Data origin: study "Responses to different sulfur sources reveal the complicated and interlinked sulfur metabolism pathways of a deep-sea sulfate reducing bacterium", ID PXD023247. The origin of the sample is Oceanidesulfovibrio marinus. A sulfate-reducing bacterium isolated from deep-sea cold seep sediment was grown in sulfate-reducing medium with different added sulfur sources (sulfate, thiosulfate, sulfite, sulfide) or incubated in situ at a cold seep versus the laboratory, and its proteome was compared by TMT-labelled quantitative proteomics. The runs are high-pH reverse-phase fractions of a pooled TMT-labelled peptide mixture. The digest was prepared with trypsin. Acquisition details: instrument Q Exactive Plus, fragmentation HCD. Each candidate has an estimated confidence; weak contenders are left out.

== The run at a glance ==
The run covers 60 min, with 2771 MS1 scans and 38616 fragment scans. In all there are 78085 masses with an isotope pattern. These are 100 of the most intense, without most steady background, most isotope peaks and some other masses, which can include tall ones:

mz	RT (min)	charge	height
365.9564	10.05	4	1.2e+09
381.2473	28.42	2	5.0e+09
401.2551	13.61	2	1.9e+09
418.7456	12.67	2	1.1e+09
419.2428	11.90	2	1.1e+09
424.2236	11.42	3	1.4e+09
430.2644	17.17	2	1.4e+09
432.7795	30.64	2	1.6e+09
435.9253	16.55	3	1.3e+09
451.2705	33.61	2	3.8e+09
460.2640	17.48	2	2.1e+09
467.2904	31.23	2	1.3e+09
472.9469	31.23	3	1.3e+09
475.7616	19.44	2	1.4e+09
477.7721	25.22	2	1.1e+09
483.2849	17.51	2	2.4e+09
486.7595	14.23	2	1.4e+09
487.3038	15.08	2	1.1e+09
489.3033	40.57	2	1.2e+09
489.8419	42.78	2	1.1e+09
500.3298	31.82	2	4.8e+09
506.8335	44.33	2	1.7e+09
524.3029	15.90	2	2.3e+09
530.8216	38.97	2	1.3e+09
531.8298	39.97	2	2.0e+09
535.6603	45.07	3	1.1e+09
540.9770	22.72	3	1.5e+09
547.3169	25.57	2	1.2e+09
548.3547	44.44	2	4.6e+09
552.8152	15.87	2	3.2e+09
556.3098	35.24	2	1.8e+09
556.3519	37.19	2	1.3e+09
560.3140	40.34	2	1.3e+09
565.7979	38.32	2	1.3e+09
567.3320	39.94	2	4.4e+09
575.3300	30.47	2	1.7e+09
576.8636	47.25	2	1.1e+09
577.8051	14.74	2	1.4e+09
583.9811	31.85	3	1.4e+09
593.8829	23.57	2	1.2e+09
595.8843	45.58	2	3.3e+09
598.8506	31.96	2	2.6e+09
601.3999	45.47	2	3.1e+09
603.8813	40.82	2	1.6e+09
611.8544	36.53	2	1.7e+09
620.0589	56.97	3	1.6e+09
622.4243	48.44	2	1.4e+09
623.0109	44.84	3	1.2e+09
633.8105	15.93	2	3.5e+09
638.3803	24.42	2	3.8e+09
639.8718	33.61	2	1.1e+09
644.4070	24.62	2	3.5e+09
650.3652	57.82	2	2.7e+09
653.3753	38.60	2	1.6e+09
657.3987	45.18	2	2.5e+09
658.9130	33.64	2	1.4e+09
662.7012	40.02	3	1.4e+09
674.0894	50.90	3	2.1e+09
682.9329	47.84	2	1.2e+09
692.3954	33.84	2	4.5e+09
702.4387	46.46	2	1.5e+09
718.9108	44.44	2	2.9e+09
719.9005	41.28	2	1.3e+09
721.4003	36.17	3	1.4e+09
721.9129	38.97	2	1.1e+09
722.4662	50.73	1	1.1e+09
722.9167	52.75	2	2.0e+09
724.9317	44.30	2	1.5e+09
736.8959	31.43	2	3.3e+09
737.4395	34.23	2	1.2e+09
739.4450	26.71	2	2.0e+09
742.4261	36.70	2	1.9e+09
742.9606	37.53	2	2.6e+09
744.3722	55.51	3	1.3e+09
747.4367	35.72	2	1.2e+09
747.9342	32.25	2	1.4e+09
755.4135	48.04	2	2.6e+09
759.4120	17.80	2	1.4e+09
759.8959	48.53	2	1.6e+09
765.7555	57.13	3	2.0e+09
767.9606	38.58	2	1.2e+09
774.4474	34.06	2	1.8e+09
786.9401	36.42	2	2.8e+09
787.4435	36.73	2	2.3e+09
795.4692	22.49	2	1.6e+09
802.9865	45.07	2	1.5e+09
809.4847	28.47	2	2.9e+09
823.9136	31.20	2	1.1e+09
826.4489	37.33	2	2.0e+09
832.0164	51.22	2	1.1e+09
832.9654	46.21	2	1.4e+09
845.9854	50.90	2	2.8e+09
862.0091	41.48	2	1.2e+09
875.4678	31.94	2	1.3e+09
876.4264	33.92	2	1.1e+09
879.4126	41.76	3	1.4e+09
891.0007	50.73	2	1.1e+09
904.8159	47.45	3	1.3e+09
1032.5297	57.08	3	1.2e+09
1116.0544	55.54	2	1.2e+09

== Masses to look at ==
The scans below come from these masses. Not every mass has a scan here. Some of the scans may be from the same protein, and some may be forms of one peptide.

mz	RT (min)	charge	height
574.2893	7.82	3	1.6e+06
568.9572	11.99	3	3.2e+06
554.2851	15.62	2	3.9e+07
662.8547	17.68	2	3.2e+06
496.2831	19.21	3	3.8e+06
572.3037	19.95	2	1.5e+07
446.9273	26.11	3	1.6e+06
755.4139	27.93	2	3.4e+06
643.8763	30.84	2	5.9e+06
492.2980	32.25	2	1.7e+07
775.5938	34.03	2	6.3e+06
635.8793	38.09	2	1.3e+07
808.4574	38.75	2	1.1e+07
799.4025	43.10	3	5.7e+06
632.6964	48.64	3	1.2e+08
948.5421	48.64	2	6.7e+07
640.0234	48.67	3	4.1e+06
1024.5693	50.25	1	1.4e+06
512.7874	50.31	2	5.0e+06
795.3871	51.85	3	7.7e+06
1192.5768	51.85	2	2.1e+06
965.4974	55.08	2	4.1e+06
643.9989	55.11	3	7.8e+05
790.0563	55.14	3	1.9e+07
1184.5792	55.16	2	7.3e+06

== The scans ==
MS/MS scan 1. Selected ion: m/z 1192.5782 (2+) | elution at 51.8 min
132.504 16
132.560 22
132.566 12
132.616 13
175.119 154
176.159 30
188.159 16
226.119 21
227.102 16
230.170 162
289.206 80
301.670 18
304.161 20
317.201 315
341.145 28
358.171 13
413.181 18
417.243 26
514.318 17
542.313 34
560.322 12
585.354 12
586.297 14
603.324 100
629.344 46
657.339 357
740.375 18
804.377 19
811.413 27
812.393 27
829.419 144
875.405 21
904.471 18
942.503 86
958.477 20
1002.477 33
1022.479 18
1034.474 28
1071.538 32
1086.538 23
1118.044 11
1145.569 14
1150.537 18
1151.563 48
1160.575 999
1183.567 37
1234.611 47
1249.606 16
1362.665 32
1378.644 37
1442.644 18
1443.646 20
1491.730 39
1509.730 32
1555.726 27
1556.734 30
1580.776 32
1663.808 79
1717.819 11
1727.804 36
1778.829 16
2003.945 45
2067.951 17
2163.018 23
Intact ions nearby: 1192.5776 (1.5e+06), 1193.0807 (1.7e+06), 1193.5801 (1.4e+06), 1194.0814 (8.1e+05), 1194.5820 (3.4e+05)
Peak annotations:
mz,ion
175.119,y1
304.161,y2
417.243,y3
603.324,y4
829.419,y6
942.503,y7
1071.538,y8
1234.611,y9
1362.665,y10
1509.730,y11
1580.776,y12
1727.804,y13
2067.951,y16
1034.474,y16²⁺
317.201,b1
542.313,b3
657.339,b4
804.377,b5
875.405,b6
1022.479,b7
1150.537,b8
1442.644,b10
1555.726,b11
586.297,y4-NH3
811.413,y6-H2O
812.393,y6-NH3
1491.730,y11-H2O
1663.808,y13-CH4SO
1778.829,y14-CH4SO
2003.945,y16-CH4SO
1002.477,y16-CH4SO²⁺
740.375,b5-CH4SO
958.477,b7-CH4SO
1086.538,b8-CH4SO
1249.606,b9-CH4SO
1378.644,b10-CH4SO
1717.819,b13-CH4SO
289.206,a1
514.318,a3
629.344,a4
1160.575,precursor-CH4SO²⁺
1183.567,precursor-H2O²⁺
226.119,internal PQ
227.102,internal PE
341.145,internal PQD
413.181,internal PEW
230.170,tag ion
1443.646,b10+i
1556.734,b11+i
Candidate peptides:
1. [TMT6plex]-SPQDM[Oxidation]AFQYELPEWLER, 99%
From: Hydrogenase (DQK91_21740, A0A6P1ZBM7)

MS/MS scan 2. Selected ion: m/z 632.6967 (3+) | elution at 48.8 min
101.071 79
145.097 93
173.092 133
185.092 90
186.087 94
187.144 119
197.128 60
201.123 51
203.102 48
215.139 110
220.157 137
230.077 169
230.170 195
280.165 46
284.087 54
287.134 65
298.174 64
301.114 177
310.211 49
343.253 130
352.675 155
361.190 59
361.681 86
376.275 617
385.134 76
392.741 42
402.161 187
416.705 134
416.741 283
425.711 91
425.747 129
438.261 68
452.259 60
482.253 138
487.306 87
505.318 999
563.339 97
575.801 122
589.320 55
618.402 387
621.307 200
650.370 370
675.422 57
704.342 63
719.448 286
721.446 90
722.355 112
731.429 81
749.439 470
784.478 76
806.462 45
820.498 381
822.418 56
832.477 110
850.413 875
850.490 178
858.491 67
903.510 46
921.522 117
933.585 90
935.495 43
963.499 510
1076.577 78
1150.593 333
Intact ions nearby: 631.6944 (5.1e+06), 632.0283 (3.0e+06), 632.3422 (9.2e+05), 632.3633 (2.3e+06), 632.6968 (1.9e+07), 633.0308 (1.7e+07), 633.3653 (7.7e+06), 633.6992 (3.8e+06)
Peak annotations:
mz,ion
376.275,y1
505.318,y2
618.402,y3
719.448,y4
820.498,y5
933.585,y6
621.307,b3
722.355,b4
850.413,b5
963.499,b6
1076.577,b7
487.306,y2-H2O
704.342,b4-H2O
822.418,a5
185.092,internal TT-H2O
187.144,internal IT-CO
197.128,internal IT-H2O
203.102,internal TT
215.139,internal IT
101.071,Imm-Q
230.170,tag ion
Candidate peptides:
1. [TMT6plex]-FEDTQIITTLEK[TMT6plex], 99%
From: Hydrogenase (DQK91_21740, A0A6P1ZBM7)

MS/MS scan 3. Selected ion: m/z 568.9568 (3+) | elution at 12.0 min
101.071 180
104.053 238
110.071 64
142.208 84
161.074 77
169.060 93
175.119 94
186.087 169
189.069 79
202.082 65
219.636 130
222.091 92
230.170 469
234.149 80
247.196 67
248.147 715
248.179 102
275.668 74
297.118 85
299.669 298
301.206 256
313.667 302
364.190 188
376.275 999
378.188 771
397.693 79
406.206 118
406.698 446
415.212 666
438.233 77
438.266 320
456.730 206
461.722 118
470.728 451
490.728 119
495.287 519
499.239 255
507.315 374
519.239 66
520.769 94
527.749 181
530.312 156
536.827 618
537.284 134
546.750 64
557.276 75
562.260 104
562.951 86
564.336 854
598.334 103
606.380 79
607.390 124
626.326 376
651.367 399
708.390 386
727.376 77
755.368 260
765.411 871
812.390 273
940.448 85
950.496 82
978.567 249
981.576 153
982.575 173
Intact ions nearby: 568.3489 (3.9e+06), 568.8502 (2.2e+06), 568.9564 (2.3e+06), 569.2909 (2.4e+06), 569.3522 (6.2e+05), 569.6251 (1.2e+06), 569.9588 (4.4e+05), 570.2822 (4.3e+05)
Peak annotations:
mz,ion
376.275,y1
507.315,y2
564.336,y3
651.367,y4
708.390,y5
765.411,y6
950.496,y8
301.206,b1
438.266,b2
219.636,b2²⁺
495.287,b3
248.147,b3²⁺
626.326,b4
313.667,b4²⁺
755.368,b5
378.188,b5²⁺
812.390,b6
406.698,b6²⁺
940.448,b7
470.728,b7²⁺
499.239,b8²⁺
527.749,b9²⁺
438.233,y7-H2O²⁺
397.693,b6-H2O²⁺
461.722,b7-H2O²⁺
490.728,b8-NH3²⁺
519.239,b9-NH3²⁺
562.260,b10-H2O²⁺
598.334,a4
727.376,a5
562.951,precursor-H2O³⁺
161.074,internal GM-CO
186.087,internal GQ
189.069,internal GM
202.082,internal GGS
101.071,Imm-Q
104.053,Imm-M
110.071,Imm-H
230.170,tag ion
Candidate peptides:
1. [TMT6plex]-AHGMEGQGGSGMK[TMT6plex], 99%
From: EF-hand domain-containing protein (E8L03_09990, A0ABX6NGS1)

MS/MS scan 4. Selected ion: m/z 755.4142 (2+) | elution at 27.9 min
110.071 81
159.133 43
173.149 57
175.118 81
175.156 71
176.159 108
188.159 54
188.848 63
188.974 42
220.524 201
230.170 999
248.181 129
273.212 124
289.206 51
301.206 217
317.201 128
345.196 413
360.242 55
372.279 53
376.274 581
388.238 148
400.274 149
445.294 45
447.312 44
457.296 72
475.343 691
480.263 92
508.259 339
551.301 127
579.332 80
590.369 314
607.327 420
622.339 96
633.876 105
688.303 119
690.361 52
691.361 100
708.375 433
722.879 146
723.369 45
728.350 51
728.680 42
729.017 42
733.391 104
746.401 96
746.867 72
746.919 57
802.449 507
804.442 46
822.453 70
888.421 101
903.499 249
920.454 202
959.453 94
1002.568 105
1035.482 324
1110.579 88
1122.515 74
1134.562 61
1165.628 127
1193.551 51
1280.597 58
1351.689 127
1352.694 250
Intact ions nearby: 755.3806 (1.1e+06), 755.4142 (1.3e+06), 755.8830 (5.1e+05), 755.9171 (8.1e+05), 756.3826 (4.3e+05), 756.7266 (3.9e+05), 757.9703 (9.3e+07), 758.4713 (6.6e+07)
Peak annotations:
mz,ion
376.274,y1
475.343,y2
590.369,y3
802.449,y5
903.499,y6
1002.568,y7
1165.628,y8
345.196,b1
508.259,b2
607.327,b3
708.375,b4
920.454,b6
1035.482,b7
690.361,b4-H2O
317.201,a1
480.263,a2
579.332,a3
746.401,precursor-H2O²⁺
230.170,tag ion
Candidate peptides:
1. [TMT6plex]-DYVTPDDVK[TMT6plex], 99%
From: MoxR family ATPase (E8L03_00260, A0ABX6NA22)

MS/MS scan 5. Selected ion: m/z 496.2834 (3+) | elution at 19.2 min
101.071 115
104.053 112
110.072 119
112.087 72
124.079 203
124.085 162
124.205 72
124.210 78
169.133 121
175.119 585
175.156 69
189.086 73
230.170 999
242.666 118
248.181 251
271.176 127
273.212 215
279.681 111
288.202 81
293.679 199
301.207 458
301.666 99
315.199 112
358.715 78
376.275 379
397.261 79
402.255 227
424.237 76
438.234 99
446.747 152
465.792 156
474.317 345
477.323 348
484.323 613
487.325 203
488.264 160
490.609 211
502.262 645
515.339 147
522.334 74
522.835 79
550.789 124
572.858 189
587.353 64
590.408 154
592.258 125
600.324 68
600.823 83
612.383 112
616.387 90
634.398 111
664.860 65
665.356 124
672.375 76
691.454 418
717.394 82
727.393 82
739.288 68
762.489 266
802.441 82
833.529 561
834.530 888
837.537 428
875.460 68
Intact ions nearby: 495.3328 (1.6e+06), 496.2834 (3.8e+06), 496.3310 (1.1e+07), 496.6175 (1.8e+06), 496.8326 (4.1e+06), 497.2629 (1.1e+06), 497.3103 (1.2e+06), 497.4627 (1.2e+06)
Peak annotations:
mz,ion
175.119,y1
288.202,y2
484.323,y4
242.666,y4²⁺
612.383,y5
293.679,b3²⁺
875.460,b6
438.234,b6²⁺
502.262,b7²⁺
550.789,b8²⁺
600.324,b9²⁺
271.176,y2-NH3
727.393,b5-NH3
490.609,precursor-NH3³⁺
101.071,Imm-Q
104.053,Imm-M
112.087,Imm-R-NH3
230.170,tag ion
600.823,b9²⁺+i
Candidate peptides:
1. [TMT6plex]-RAEASMQPVLR, 99%
From: DUF2959 domain-containing protein (E8L03_13930, A0ABX6NH57)

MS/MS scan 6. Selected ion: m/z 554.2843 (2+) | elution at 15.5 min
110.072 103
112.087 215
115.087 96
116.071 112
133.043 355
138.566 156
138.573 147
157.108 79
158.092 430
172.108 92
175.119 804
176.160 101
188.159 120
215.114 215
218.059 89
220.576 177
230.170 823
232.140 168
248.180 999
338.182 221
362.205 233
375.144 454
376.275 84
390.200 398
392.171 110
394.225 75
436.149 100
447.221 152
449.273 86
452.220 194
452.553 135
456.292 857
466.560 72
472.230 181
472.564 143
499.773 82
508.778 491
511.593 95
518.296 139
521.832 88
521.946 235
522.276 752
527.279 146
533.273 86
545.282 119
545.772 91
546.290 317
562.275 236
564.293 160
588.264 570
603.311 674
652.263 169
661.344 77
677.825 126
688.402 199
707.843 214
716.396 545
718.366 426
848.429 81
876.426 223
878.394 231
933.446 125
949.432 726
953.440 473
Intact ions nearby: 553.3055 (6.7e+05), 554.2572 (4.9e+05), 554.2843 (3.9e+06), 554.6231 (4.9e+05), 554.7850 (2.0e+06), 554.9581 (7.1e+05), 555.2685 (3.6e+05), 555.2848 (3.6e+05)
Peak annotations:
mz,ion
175.119,y1
232.140,y2
392.171,y3
562.275,y5
661.344,y6
718.366,y7
390.200,b1
447.221,b2
546.290,b3
603.311,b4
716.396,b5
876.426,b6
933.446,b7
157.108,y1-H2O
158.092,y1-NH3
215.114,y2-NH3
375.144,y3-NH3
362.205,a1
518.296,a3
688.402,a5
848.429,a6
545.282,precursor-H2O²⁺
545.772,precursor-NH3²⁺
112.087,Imm-R-NH3
133.043,Imm-C(cam)
230.170,tag ion
Candidate peptides:
1. [TMT6plex]-C[Carbamidomethyl]GVGIC[Carbamidomethyl]GR, 99%
From: Hydrogenase (DQK91_21740, A0A6P1ZBM7)

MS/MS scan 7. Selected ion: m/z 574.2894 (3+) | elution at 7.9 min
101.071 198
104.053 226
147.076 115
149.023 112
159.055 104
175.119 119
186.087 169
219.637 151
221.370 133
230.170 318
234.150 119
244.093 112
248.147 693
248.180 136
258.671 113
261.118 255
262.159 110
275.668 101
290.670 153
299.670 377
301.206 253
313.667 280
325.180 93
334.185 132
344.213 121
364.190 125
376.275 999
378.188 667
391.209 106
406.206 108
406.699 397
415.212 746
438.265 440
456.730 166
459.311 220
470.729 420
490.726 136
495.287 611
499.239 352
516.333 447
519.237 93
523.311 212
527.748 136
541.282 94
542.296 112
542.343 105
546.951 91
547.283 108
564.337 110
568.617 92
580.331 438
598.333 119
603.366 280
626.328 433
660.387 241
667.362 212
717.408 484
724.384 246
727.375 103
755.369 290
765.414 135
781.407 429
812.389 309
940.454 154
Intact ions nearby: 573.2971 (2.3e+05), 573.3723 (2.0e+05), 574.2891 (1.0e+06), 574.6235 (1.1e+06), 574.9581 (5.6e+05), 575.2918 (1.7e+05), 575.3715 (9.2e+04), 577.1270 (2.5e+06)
Compared with scan 3, this peptide measures about 16.00 Da heavier. Shared peaks include scan 3's b5²⁺, b6, b6²⁺, b7, b7²⁺, b8²⁺, b9²⁺ and y1. Shifted by that mass: scan 3's y2 to 523.311, y3 to 580.331, y4 to 667.362, y5 to 724.384, y6 to 781.407.
Peak annotations:
mz,ion
376.275,y1
523.311,y2
262.159,y2²⁺
580.331,y3
290.670,y3²⁺
667.362,y4
334.185,y4²⁺
724.384,y5
781.407,y6
391.209,y6²⁺
301.206,b1
438.265,b2
219.637,b2²⁺
495.287,b3
248.147,b3²⁺
626.328,b4
313.667,b4²⁺
755.369,b5
378.188,b5²⁺
812.389,b6
406.699,b6²⁺
940.454,b7
470.729,b7²⁺
499.239,b8²⁺
527.748,b9²⁺
459.311,y2-CH4SO
516.333,y3-CH4SO
258.671,y3-CH4SO²⁺
603.366,y4-CH4SO
325.180,y4-H2O²⁺
660.387,y5-CH4SO
717.408,y6-CH4SO
490.726,b8-NH3²⁺
519.237,b9-NH3²⁺
598.333,a4
727.375,a5
568.617,precursor-NH3³⁺
186.087,internal GQ
101.071,Imm-Q
104.053,Imm-M
230.170,tag ion
Candidate peptides:
1. [TMT6plex]-AHGMEGQGGSGM[Oxidation]K[TMT6plex], 99%
From: EF-hand domain-containing protein (E8L03_09990, A0ABX6NGS1)

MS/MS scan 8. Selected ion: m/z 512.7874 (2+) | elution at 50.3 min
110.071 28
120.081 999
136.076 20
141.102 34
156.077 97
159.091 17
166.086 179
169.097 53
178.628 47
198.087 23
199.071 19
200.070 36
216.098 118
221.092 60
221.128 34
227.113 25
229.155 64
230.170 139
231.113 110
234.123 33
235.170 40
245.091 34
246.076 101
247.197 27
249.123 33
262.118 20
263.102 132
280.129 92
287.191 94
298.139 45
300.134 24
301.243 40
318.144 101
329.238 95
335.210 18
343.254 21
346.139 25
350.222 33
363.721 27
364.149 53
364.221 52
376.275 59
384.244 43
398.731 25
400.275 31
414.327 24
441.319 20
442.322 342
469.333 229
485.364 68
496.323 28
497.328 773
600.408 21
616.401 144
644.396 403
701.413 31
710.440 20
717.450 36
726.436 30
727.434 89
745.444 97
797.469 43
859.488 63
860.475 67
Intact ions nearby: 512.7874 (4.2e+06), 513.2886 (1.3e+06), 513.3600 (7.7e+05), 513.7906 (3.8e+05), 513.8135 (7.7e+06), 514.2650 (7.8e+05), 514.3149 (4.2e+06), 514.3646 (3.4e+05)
Peak annotations:
mz,ion
166.086,y1
280.129,y2
287.191,b1
384.244,b2
497.328,b3
644.396,b4
745.444,b5
859.488,b6
262.118,y2-H2O
263.102,y2-NH3
364.149,y3-NH3
727.434,b5-H2O
469.333,a3
616.401,a4
717.450,a5
198.087,internal TN-H2O
216.098,internal TN
221.128,internal FT-CO
231.113,internal FT-H2O
249.123,internal FT
120.081,Imm-F
230.170,tag ion
Candidate peptides:
1. [TMT6plex]-GPIFTNF, 99%
From: MoxR family ATPase (E8L03_00260, A0ABX6NA22)

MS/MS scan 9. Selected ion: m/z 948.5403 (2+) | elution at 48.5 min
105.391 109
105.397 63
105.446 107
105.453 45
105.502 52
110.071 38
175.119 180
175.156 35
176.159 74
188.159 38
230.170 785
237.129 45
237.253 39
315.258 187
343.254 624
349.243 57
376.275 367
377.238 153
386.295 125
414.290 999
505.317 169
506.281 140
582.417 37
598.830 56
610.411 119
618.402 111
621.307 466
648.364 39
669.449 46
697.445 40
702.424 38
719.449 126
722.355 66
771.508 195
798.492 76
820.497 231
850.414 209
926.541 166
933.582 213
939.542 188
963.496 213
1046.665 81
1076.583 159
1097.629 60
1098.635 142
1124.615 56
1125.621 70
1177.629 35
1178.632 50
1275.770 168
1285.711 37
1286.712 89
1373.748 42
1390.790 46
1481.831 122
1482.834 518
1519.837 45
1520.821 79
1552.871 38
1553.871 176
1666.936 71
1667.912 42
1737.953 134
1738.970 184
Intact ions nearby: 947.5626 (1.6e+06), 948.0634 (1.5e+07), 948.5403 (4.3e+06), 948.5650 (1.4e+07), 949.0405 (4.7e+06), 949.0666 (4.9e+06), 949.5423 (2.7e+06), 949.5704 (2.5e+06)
Same neutral mass as scan 2, at another charge and at about the same time. Shared peaks include scan 2's b6, b7, y1, y2, y3, y4, y5 and y6.
Peak annotations:
mz,ion
376.275,y1
505.317,y2
618.402,y3
719.449,y4
820.497,y5
933.582,y6
1046.665,y7
1275.770,y9
1390.790,y10
1519.837,y11
377.238,b1
506.281,b2
621.307,b3
722.355,b4
850.414,b5
963.496,b6
1076.583,b7
1177.629,b8
702.424,y4-NH3
1373.748,b10-H2O
349.243,a1
939.542,precursor-H2O²⁺
230.170,tag ion
1178.632,b8+i
Candidate peptides:
1. [TMT6plex]-FEDTQIITTLEK[TMT6plex], 99%
From: Hydrogenase (DQK91_21740, A0A6P1ZBM7)
Probable co-eluting peptide: [TMT6plex]-LAPVSTPNDAVLLTVR (2+, m/z 948.06): y1 175.119, b2 414.290, b4 610.411, b5 697.445, y7 771.508, b6 798.492, y10 1097.629, b9 1124.615, y12 1285.711, y14 1481.831, y15 1552.871

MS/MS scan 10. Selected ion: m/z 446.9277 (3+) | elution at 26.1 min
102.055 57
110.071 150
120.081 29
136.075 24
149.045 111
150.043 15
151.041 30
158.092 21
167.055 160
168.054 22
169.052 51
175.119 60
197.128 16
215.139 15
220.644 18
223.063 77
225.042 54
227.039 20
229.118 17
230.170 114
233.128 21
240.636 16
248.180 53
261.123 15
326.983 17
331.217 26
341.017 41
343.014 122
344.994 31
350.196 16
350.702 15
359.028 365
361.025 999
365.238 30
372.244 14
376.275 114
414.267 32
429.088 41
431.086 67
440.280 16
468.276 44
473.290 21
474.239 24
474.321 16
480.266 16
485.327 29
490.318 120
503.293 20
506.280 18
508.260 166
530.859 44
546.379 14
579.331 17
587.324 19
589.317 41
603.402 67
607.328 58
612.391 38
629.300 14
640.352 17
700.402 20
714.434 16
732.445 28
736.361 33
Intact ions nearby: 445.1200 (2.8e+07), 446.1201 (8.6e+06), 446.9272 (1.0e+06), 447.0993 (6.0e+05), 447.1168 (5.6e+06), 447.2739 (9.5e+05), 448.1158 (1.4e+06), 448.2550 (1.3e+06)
Peak annotations:
mz,ion
376.275,y1
490.318,y2
603.402,y3
732.445,y4
508.260,b2
607.328,b3
473.290,y2-NH3
714.434,y4-H2O
589.317,b3-H2O
480.266,a2
579.331,a3
102.055,Imm-E
136.075,Imm-Y
230.170,tag ion
Candidate peptides:
1. [TMT6plex]-DYVELNK[TMT6plex], 99%
From: Cytochrome C (DQK91_01685, A0A6P1ZQ25)

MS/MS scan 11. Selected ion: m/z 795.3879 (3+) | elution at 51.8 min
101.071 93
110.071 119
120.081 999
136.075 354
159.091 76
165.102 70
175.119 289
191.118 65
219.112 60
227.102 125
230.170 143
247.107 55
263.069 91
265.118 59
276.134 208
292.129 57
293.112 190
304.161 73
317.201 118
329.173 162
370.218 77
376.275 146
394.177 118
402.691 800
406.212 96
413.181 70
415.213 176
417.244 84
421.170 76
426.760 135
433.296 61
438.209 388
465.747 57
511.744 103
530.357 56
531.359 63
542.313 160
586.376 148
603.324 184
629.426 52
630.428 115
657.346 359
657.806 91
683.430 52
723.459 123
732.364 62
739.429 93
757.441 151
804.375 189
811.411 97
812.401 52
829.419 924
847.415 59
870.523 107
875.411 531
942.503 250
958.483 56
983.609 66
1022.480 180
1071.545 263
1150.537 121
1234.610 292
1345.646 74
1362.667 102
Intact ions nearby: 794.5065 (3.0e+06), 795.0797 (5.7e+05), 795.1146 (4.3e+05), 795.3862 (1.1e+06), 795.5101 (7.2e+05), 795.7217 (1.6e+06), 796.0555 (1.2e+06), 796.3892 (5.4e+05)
Same neutral mass as scan 1, at another charge and at about the same time. The peaks in common include scan 1's y2, y3, y4, y6, y7, y8, y9 and y10.
Peak annotations:
mz,ion
175.119,y1
304.161,y2
417.244,y3
603.324,y4
732.364,y5
829.419,y6
415.213,y6²⁺
942.503,y7
1071.545,y8
1234.610,y9
1362.667,y10
317.201,b1
542.313,b3
804.375,b5
875.411,b6
1022.480,b7
1150.537,b8
811.411,y6-H2O
406.212,y6-H2O²⁺
1345.646,y10-NH3
958.483,b7-CH4SO
847.415,a6
191.118,internal AF-CO
219.112,internal AF
227.102,internal PE
263.069,internal DM[Oxidation]
265.118,internal YE-CO
276.134,internal FQ
292.129,internal QY
293.112,internal YE
413.181,internal PEW
421.170,internal QYE
101.071,Imm-Q
120.081,Imm-F
136.075,Imm-Y
159.091,Imm-W
230.170,tag ion
Candidate peptides:
1. [TMT6plex]-SPQDM[Oxidation]AFQYELPEWLER, 99%
From: Hydrogenase (DQK91_21740, A0A6P1ZBM7)

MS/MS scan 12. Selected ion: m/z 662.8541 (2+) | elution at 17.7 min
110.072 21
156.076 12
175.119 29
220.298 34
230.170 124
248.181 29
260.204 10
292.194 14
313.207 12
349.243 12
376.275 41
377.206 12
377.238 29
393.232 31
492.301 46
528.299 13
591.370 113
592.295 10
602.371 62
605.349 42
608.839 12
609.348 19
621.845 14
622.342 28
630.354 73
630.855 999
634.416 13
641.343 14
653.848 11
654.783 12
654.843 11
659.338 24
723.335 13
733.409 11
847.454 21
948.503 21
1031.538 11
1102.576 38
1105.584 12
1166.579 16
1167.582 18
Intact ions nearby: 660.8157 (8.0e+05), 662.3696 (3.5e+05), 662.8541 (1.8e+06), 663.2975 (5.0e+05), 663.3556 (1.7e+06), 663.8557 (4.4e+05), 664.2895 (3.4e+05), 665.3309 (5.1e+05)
Peak annotations:
mz,ion
376.275,y1
602.371,y3
733.409,y4
847.454,y5
948.503,y6
377.206,b1
592.295,b3
723.335,b4
528.299,b3-CH4SO
659.338,b4-CH4SO
630.855,precursor-CH4SO²⁺
653.848,precursor-H2O²⁺
230.170,tag ion
Candidate peptides:
1. [TMT6plex]-M[Oxidation]TNMPEK[TMT6plex], 90%
From: Hydrogenase (DQK91_21740, A0A6P1ZBM7)

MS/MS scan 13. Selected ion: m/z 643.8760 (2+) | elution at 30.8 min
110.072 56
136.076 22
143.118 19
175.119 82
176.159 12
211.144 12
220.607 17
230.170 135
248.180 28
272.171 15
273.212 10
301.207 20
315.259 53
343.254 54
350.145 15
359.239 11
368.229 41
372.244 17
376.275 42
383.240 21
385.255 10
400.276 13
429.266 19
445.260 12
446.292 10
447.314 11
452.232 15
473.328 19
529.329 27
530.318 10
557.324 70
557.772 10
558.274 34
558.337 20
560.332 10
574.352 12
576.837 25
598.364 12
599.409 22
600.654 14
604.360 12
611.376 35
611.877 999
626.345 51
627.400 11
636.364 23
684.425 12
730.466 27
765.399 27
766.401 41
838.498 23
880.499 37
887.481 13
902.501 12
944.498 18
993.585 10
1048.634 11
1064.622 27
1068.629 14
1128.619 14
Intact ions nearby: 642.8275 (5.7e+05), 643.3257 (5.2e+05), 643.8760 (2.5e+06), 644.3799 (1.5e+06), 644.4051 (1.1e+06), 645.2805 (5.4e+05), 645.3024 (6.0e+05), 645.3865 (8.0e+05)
Peak annotations:
mz,ion
175.119,y1
385.255,y3
887.481,y9
944.498,y10
343.254,b1
400.276,b2
627.400,b5
684.425,b6
902.501,b8
368.229,y3-NH3
880.499,y10-CH4SO
838.498,b8-CH4SO
1048.634,b10-CH4SO
315.259,a1
599.409,a5
611.877,precursor-CH4SO²⁺
230.170,tag ion
Candidate peptides:
1. [TMT6plex]-IGGGIGM[Oxidation]APLR, 75%
From: Hydrogenase (DQK91_21740, A0A6P1ZBM7), if the peptide is right

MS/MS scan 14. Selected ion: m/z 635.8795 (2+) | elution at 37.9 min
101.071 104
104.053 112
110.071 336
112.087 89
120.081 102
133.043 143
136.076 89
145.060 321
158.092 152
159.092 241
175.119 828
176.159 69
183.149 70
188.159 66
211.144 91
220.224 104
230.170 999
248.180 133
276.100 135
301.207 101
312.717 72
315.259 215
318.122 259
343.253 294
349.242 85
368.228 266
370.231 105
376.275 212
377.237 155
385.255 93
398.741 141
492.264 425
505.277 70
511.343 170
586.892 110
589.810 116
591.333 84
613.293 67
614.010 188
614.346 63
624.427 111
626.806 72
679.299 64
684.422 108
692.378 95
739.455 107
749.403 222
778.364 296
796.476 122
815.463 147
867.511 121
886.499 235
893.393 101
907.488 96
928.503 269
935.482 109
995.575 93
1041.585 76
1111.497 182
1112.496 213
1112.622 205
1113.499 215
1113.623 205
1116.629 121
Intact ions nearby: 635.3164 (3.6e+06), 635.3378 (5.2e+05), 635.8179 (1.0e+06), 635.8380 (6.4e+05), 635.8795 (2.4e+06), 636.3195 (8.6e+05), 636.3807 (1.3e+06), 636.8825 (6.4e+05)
Peak annotations:
mz,ion
175.119,y1
385.255,y3
928.503,y10
343.253,b1
684.422,b6
815.463,b7
886.499,b8
158.092,y1-NH3
368.228,y3-NH3
315.259,a1
104.053,Imm-M
112.087,Imm-R-NH3
230.170,tag ion
Candidate peptides:
1. [TMT6plex]-IGGGIGMAPLR, 99%
From: Hydrogenase (DQK91_21740, A0A6P1ZBM7)

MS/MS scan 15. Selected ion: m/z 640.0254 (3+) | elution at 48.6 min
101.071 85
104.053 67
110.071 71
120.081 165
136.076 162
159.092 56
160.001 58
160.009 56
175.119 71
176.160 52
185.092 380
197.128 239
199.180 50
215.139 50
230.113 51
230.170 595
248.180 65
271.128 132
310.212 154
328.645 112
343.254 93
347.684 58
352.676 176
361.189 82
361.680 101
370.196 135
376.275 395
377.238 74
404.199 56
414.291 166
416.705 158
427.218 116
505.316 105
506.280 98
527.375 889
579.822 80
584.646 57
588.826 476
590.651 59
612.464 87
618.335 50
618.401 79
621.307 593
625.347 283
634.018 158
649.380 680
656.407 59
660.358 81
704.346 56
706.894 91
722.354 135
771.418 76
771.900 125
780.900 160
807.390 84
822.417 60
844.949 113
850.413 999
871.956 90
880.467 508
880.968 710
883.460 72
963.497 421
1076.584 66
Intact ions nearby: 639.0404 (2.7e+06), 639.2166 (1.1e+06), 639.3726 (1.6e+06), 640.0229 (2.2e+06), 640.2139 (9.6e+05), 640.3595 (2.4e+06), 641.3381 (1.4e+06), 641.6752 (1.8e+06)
Peak annotations: no assignments
Candidate peptides: unknown

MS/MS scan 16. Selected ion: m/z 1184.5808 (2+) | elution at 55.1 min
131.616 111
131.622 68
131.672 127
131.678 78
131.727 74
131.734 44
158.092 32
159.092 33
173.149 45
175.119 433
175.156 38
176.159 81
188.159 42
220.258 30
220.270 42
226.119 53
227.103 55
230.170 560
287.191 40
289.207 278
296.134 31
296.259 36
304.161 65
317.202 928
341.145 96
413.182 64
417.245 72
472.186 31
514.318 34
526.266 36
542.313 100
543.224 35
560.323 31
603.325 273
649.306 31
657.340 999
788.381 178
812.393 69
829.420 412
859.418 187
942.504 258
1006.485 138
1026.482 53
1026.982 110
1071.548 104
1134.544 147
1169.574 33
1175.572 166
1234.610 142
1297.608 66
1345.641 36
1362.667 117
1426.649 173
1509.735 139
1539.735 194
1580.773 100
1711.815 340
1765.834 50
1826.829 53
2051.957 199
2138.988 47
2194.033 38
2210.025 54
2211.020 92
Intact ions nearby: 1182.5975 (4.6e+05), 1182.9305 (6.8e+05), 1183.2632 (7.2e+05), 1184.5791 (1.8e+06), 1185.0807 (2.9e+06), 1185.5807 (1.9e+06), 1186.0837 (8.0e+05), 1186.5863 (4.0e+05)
Relative to scan 1, this peptide measures about 15.99 Da lighter. Recurring here: scan 1's y4, y6, y7, y8, y9, y10, y11 and y12. Shifted by that mass: that scan's b5 to 788.381, b6 to 859.418, b7 to 1006.485, b8 to 1134.544, b10 to 1426.649.
Peak annotations:
mz,ion
175.119,y1
304.161,y2
417.245,y3
603.325,y4
829.420,y6
942.504,y7
1071.548,y8
1234.610,y9
1362.667,y10
1509.735,y11
1580.773,y12
1711.815,y13
1826.829,y14
2051.957,y16
1026.482,y16²⁺
317.202,b1
542.313,b3
657.340,b4
788.381,b5
859.418,b6
1006.485,b7
1134.544,b8
1297.608,b9
1426.649,b10
1539.735,b11
1765.834,b13
2194.033,b16
158.092,y1-NH3
812.393,y6-NH3
1345.641,y10-NH3
289.207,a1
514.318,a3
1175.572,precursor-H2O²⁺
226.119,internal PQ
227.103,internal PE
341.145,internal PQD
413.182,internal PEW
472.186,internal PQDM
526.266,internal LPEW
543.224,internal PQDMA
159.092,Imm-W
230.170,tag ion
1026.982,y16²⁺+i
Candidate peptides:
1. [TMT6plex]-SPQDMAFQYELPEWLER, 99%
From: Hydrogenase (DQK91_21740, A0A6P1ZBM7)

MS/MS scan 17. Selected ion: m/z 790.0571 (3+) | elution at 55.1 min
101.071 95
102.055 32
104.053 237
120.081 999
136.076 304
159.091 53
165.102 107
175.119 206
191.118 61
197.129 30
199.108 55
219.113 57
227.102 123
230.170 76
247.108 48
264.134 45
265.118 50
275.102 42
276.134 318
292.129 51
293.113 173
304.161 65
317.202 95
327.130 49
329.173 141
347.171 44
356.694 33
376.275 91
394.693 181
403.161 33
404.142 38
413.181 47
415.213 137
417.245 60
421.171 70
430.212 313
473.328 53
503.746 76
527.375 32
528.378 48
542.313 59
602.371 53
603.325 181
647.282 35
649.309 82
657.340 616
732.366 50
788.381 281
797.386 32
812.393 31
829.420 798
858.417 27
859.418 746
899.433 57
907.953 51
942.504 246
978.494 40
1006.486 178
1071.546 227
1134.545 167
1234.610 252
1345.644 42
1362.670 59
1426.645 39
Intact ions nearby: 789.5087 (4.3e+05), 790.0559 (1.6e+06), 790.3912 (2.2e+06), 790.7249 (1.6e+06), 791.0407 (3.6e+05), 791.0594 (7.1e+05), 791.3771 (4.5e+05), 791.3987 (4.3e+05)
The same neutral mass as scan 16, in a different charge state and at about the same time. The peaks in common include that scan's y2, y3, y4, y6, y7, y8, y9 and y10.
Peak annotations:
mz,ion
175.119,y1
304.161,y2
417.245,y3
603.325,y4
732.366,y5
829.420,y6
415.213,y6²⁺
942.504,y7
1071.546,y8
1234.610,y9
1362.670,y10
317.202,b1
542.313,b3
657.340,b4
788.381,b5
859.418,b6
1006.486,b7
1134.545,b8
1426.645,b10
812.393,y6-NH3
1345.644,y10-NH3
978.494,a7
191.118,internal AF-CO
199.108,internal PE-CO
219.113,internal AF
227.102,internal PE
264.134,internal QY-CO
265.118,internal YE-CO
275.102,internal YE-H2O
276.134,internal FQ
292.129,internal QY
293.113,internal YE
347.171,internal AFQ
403.161,internal QYE-H2O
413.181,internal PEW
421.171,internal QYE
101.071,Imm-Q
102.055,Imm-E
104.053,Imm-M
120.081,Imm-F
136.076,Imm-Y
159.091,Imm-W
230.170,tag ion
Candidate peptides:
1. [TMT6plex]-SPQDMAFQYELPEWLER, 99%
From: Hydrogenase (DQK91_21740, A0A6P1ZBM7)

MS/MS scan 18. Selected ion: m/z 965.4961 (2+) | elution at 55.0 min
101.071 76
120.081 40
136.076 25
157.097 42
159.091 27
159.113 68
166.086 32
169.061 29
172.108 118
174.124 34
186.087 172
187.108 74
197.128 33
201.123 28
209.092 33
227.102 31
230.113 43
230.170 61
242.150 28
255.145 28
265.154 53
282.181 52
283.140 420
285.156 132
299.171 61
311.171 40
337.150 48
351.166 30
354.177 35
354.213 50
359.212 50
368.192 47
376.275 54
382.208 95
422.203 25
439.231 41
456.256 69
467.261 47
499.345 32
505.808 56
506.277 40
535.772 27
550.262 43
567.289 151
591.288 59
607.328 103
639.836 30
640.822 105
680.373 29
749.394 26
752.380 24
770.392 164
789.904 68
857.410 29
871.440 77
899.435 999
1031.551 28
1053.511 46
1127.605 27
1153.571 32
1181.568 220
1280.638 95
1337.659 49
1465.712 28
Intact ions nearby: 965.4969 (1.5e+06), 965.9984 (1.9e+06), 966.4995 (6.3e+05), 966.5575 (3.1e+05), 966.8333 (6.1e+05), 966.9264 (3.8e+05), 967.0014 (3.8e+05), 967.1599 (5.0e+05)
Peak annotations:
mz,ion
166.086,y1
265.154,y2
1031.551,y10
359.212,b1
506.277,b2
607.328,b3
770.392,b4
899.435,b5
1053.511,b7
1181.568,b8
1280.638,b9
1337.659,b10
1465.712,b11
752.380,b4-H2O
871.440,a5
1153.571,a8
157.097,internal VG
159.113,internal SV-CO
186.087,internal GQ
187.108,internal SV
201.123,internal LS
209.092,internal EP-H2O
227.102,internal EP
242.150,internal QL
283.140,internal PGQ
285.156,internal GQV
299.171,internal GQL
382.208,internal PGQV
439.231,internal PGQVG
567.289,internal PGQVGQ
101.071,Imm-Q
120.081,Imm-F
136.076,Imm-Y
230.170,tag ion
Candidate peptides:
1. [TMT6plex]-EFTYEPGQVGQLSVF, 99%
From: Hydrogenase (DQK91_21740, A0A6P1ZBM7)

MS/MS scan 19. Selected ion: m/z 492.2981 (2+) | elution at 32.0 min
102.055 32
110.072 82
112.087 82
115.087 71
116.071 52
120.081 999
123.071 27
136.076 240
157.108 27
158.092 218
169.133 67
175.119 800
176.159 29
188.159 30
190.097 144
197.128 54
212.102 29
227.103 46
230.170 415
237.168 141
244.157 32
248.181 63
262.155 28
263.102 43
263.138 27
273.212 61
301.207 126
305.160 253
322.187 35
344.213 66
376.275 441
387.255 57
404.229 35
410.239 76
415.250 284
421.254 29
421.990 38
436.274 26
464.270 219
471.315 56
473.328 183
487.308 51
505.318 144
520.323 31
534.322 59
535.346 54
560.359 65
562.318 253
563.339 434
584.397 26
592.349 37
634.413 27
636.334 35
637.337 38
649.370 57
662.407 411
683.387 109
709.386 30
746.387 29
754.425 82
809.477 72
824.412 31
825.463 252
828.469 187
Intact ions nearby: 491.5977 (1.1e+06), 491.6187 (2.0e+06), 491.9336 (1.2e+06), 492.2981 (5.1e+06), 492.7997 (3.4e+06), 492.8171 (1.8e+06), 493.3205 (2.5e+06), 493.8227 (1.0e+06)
Peak annotations: no assignments
Candidate peptides: unknown
A peptide near this m/z would explain some peaks: [TMT6plex]-NAFFDGSEK[TMT6plex] (3+, m/z 491.60): y1 376.275, b2 415.250, y2 505.318, b3 562.318, y3 592.349, y4 649.370, b4 709.386, b5 824.412

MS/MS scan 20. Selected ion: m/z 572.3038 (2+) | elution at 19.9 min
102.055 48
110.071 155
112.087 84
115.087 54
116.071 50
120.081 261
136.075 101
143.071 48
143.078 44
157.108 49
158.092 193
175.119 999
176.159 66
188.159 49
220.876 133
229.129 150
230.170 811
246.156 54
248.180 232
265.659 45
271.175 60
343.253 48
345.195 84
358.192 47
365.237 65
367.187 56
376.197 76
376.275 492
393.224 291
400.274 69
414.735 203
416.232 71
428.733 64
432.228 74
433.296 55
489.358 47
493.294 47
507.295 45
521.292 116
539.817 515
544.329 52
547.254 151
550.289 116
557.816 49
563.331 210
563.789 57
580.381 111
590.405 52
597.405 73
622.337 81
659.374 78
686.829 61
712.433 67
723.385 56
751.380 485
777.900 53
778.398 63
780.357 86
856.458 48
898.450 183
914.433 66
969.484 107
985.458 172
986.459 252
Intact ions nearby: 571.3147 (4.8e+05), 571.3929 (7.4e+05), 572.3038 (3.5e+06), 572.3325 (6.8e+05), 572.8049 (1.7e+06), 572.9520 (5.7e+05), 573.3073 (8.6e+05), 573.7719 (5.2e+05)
Peak annotations:
mz,ion
175.119,y1
246.156,y2
393.224,y3
521.292,b2
622.337,b3
751.380,b4
898.450,b5
969.484,b6
157.108,y1-H2O
158.092,y1-NH3
229.129,y2-NH3
367.187,y6-H2O²⁺
365.237,a1
493.294,a2
723.385,a4
563.789,precursor-NH3²⁺
102.055,Imm-E
112.087,Imm-R-NH3
120.081,Imm-F
136.075,Imm-Y
230.170,tag ion
Candidate peptides:
1. [TMT6plex]-YQTEFAR, 99%
From: S-adenosylmethionine:tRNA ribosyltransferase-isomerase (queA, A0A6P1ZJU4)

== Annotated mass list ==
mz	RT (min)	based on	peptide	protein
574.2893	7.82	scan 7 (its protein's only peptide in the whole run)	[TMT6plex]-AHGMEGQGGSGM[Oxidation]K[TMT6plex]	EF-hand domain-containing protein (A0ABX6NGS1) (rests on one peptide)
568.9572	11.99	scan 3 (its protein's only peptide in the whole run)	[TMT6plex]-AHGMEGQGGSGMK[TMT6plex]	EF-hand domain-containing protein (A0ABX6NGS1) (rests on one peptide)
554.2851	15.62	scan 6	[TMT6plex]-C[Carbamidomethyl]GVGIC[Carbamidomethyl]GR	Hydrogenase (A0A6P1ZBM7)
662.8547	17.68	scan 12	[TMT6plex]-M[Oxidation]TNMPEK[TMT6plex]	Hydrogenase (A0A6P1ZBM7)
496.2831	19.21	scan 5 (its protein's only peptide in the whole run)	[TMT6plex]-RAEASMQPVLR	DUF2959 domain-containing protein (A0ABX6NH57) (rests on one peptide)
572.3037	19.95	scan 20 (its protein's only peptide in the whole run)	[TMT6plex]-YQTEFAR	queA (rests on one peptide)
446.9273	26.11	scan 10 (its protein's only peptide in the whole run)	[TMT6plex]-DYVELNK[TMT6plex]	Cytochrome C (A0A6P1ZQ25) (rests on one peptide)
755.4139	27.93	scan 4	[TMT6plex]-DYVTPDDVK[TMT6plex]	MoxR family ATPase (A0ABX6NA22)
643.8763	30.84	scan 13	[TMT6plex]-IGGGIGM[Oxidation]APLR (uncertain)	Hydrogenase (A0A6P1ZBM7), if the peptide is right
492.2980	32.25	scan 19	unknown	-
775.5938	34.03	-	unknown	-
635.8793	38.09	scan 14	[TMT6plex]-IGGGIGMAPLR	Hydrogenase (A0A6P1ZBM7)
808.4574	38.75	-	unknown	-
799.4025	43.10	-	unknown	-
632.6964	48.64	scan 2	[TMT6plex]-FEDTQIITTLEK[TMT6plex]	Hydrogenase (A0A6P1ZBM7)
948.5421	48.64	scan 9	[TMT6plex]-FEDTQIITTLEK[TMT6plex]	Hydrogenase (A0A6P1ZBM7)
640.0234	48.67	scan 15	unknown	-
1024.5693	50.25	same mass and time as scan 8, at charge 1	[TMT6plex]-GPIFTNF	MoxR family ATPase (A0ABX6NA22)
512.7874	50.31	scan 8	[TMT6plex]-GPIFTNF	MoxR family ATPase (A0ABX6NA22)
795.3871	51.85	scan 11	[TMT6plex]-SPQDM[Oxidation]AFQYELPEWLER	Hydrogenase (A0A6P1ZBM7)
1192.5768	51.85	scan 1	[TMT6plex]-SPQDM[Oxidation]AFQYELPEWLER	Hydrogenase (A0A6P1ZBM7)
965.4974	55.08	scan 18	[TMT6plex]-EFTYEPGQVGQLSVF	Hydrogenase (A0A6P1ZBM7)
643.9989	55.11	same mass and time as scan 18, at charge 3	[TMT6plex]-EFTYEPGQVGQLSVF	Hydrogenase (A0A6P1ZBM7)
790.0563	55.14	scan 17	[TMT6plex]-SPQDMAFQYELPEWLER	Hydrogenase (A0A6P1ZBM7)
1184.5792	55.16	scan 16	[TMT6plex]-SPQDMAFQYELPEWLER	Hydrogenase (A0A6P1ZBM7)

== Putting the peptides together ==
- Scans 1, 2, 6, 9, 11, 12, 14, 16, 17 and 18: 6 peptides of Hydrogenase (DQK91_21740, A0A6P1ZBM7). These scans cover residues 1-7, 42-56, 121-131, 155-171, 231-242 and 246-253 of its 280 residues. Scan 13 may belong here too.
- Scans 4 and 8: 2 peptides of MoxR family ATPase (E8L03_00260, A0ABX6NA22). These scans cover residues 95-101 and 268-276 of its 315 residues.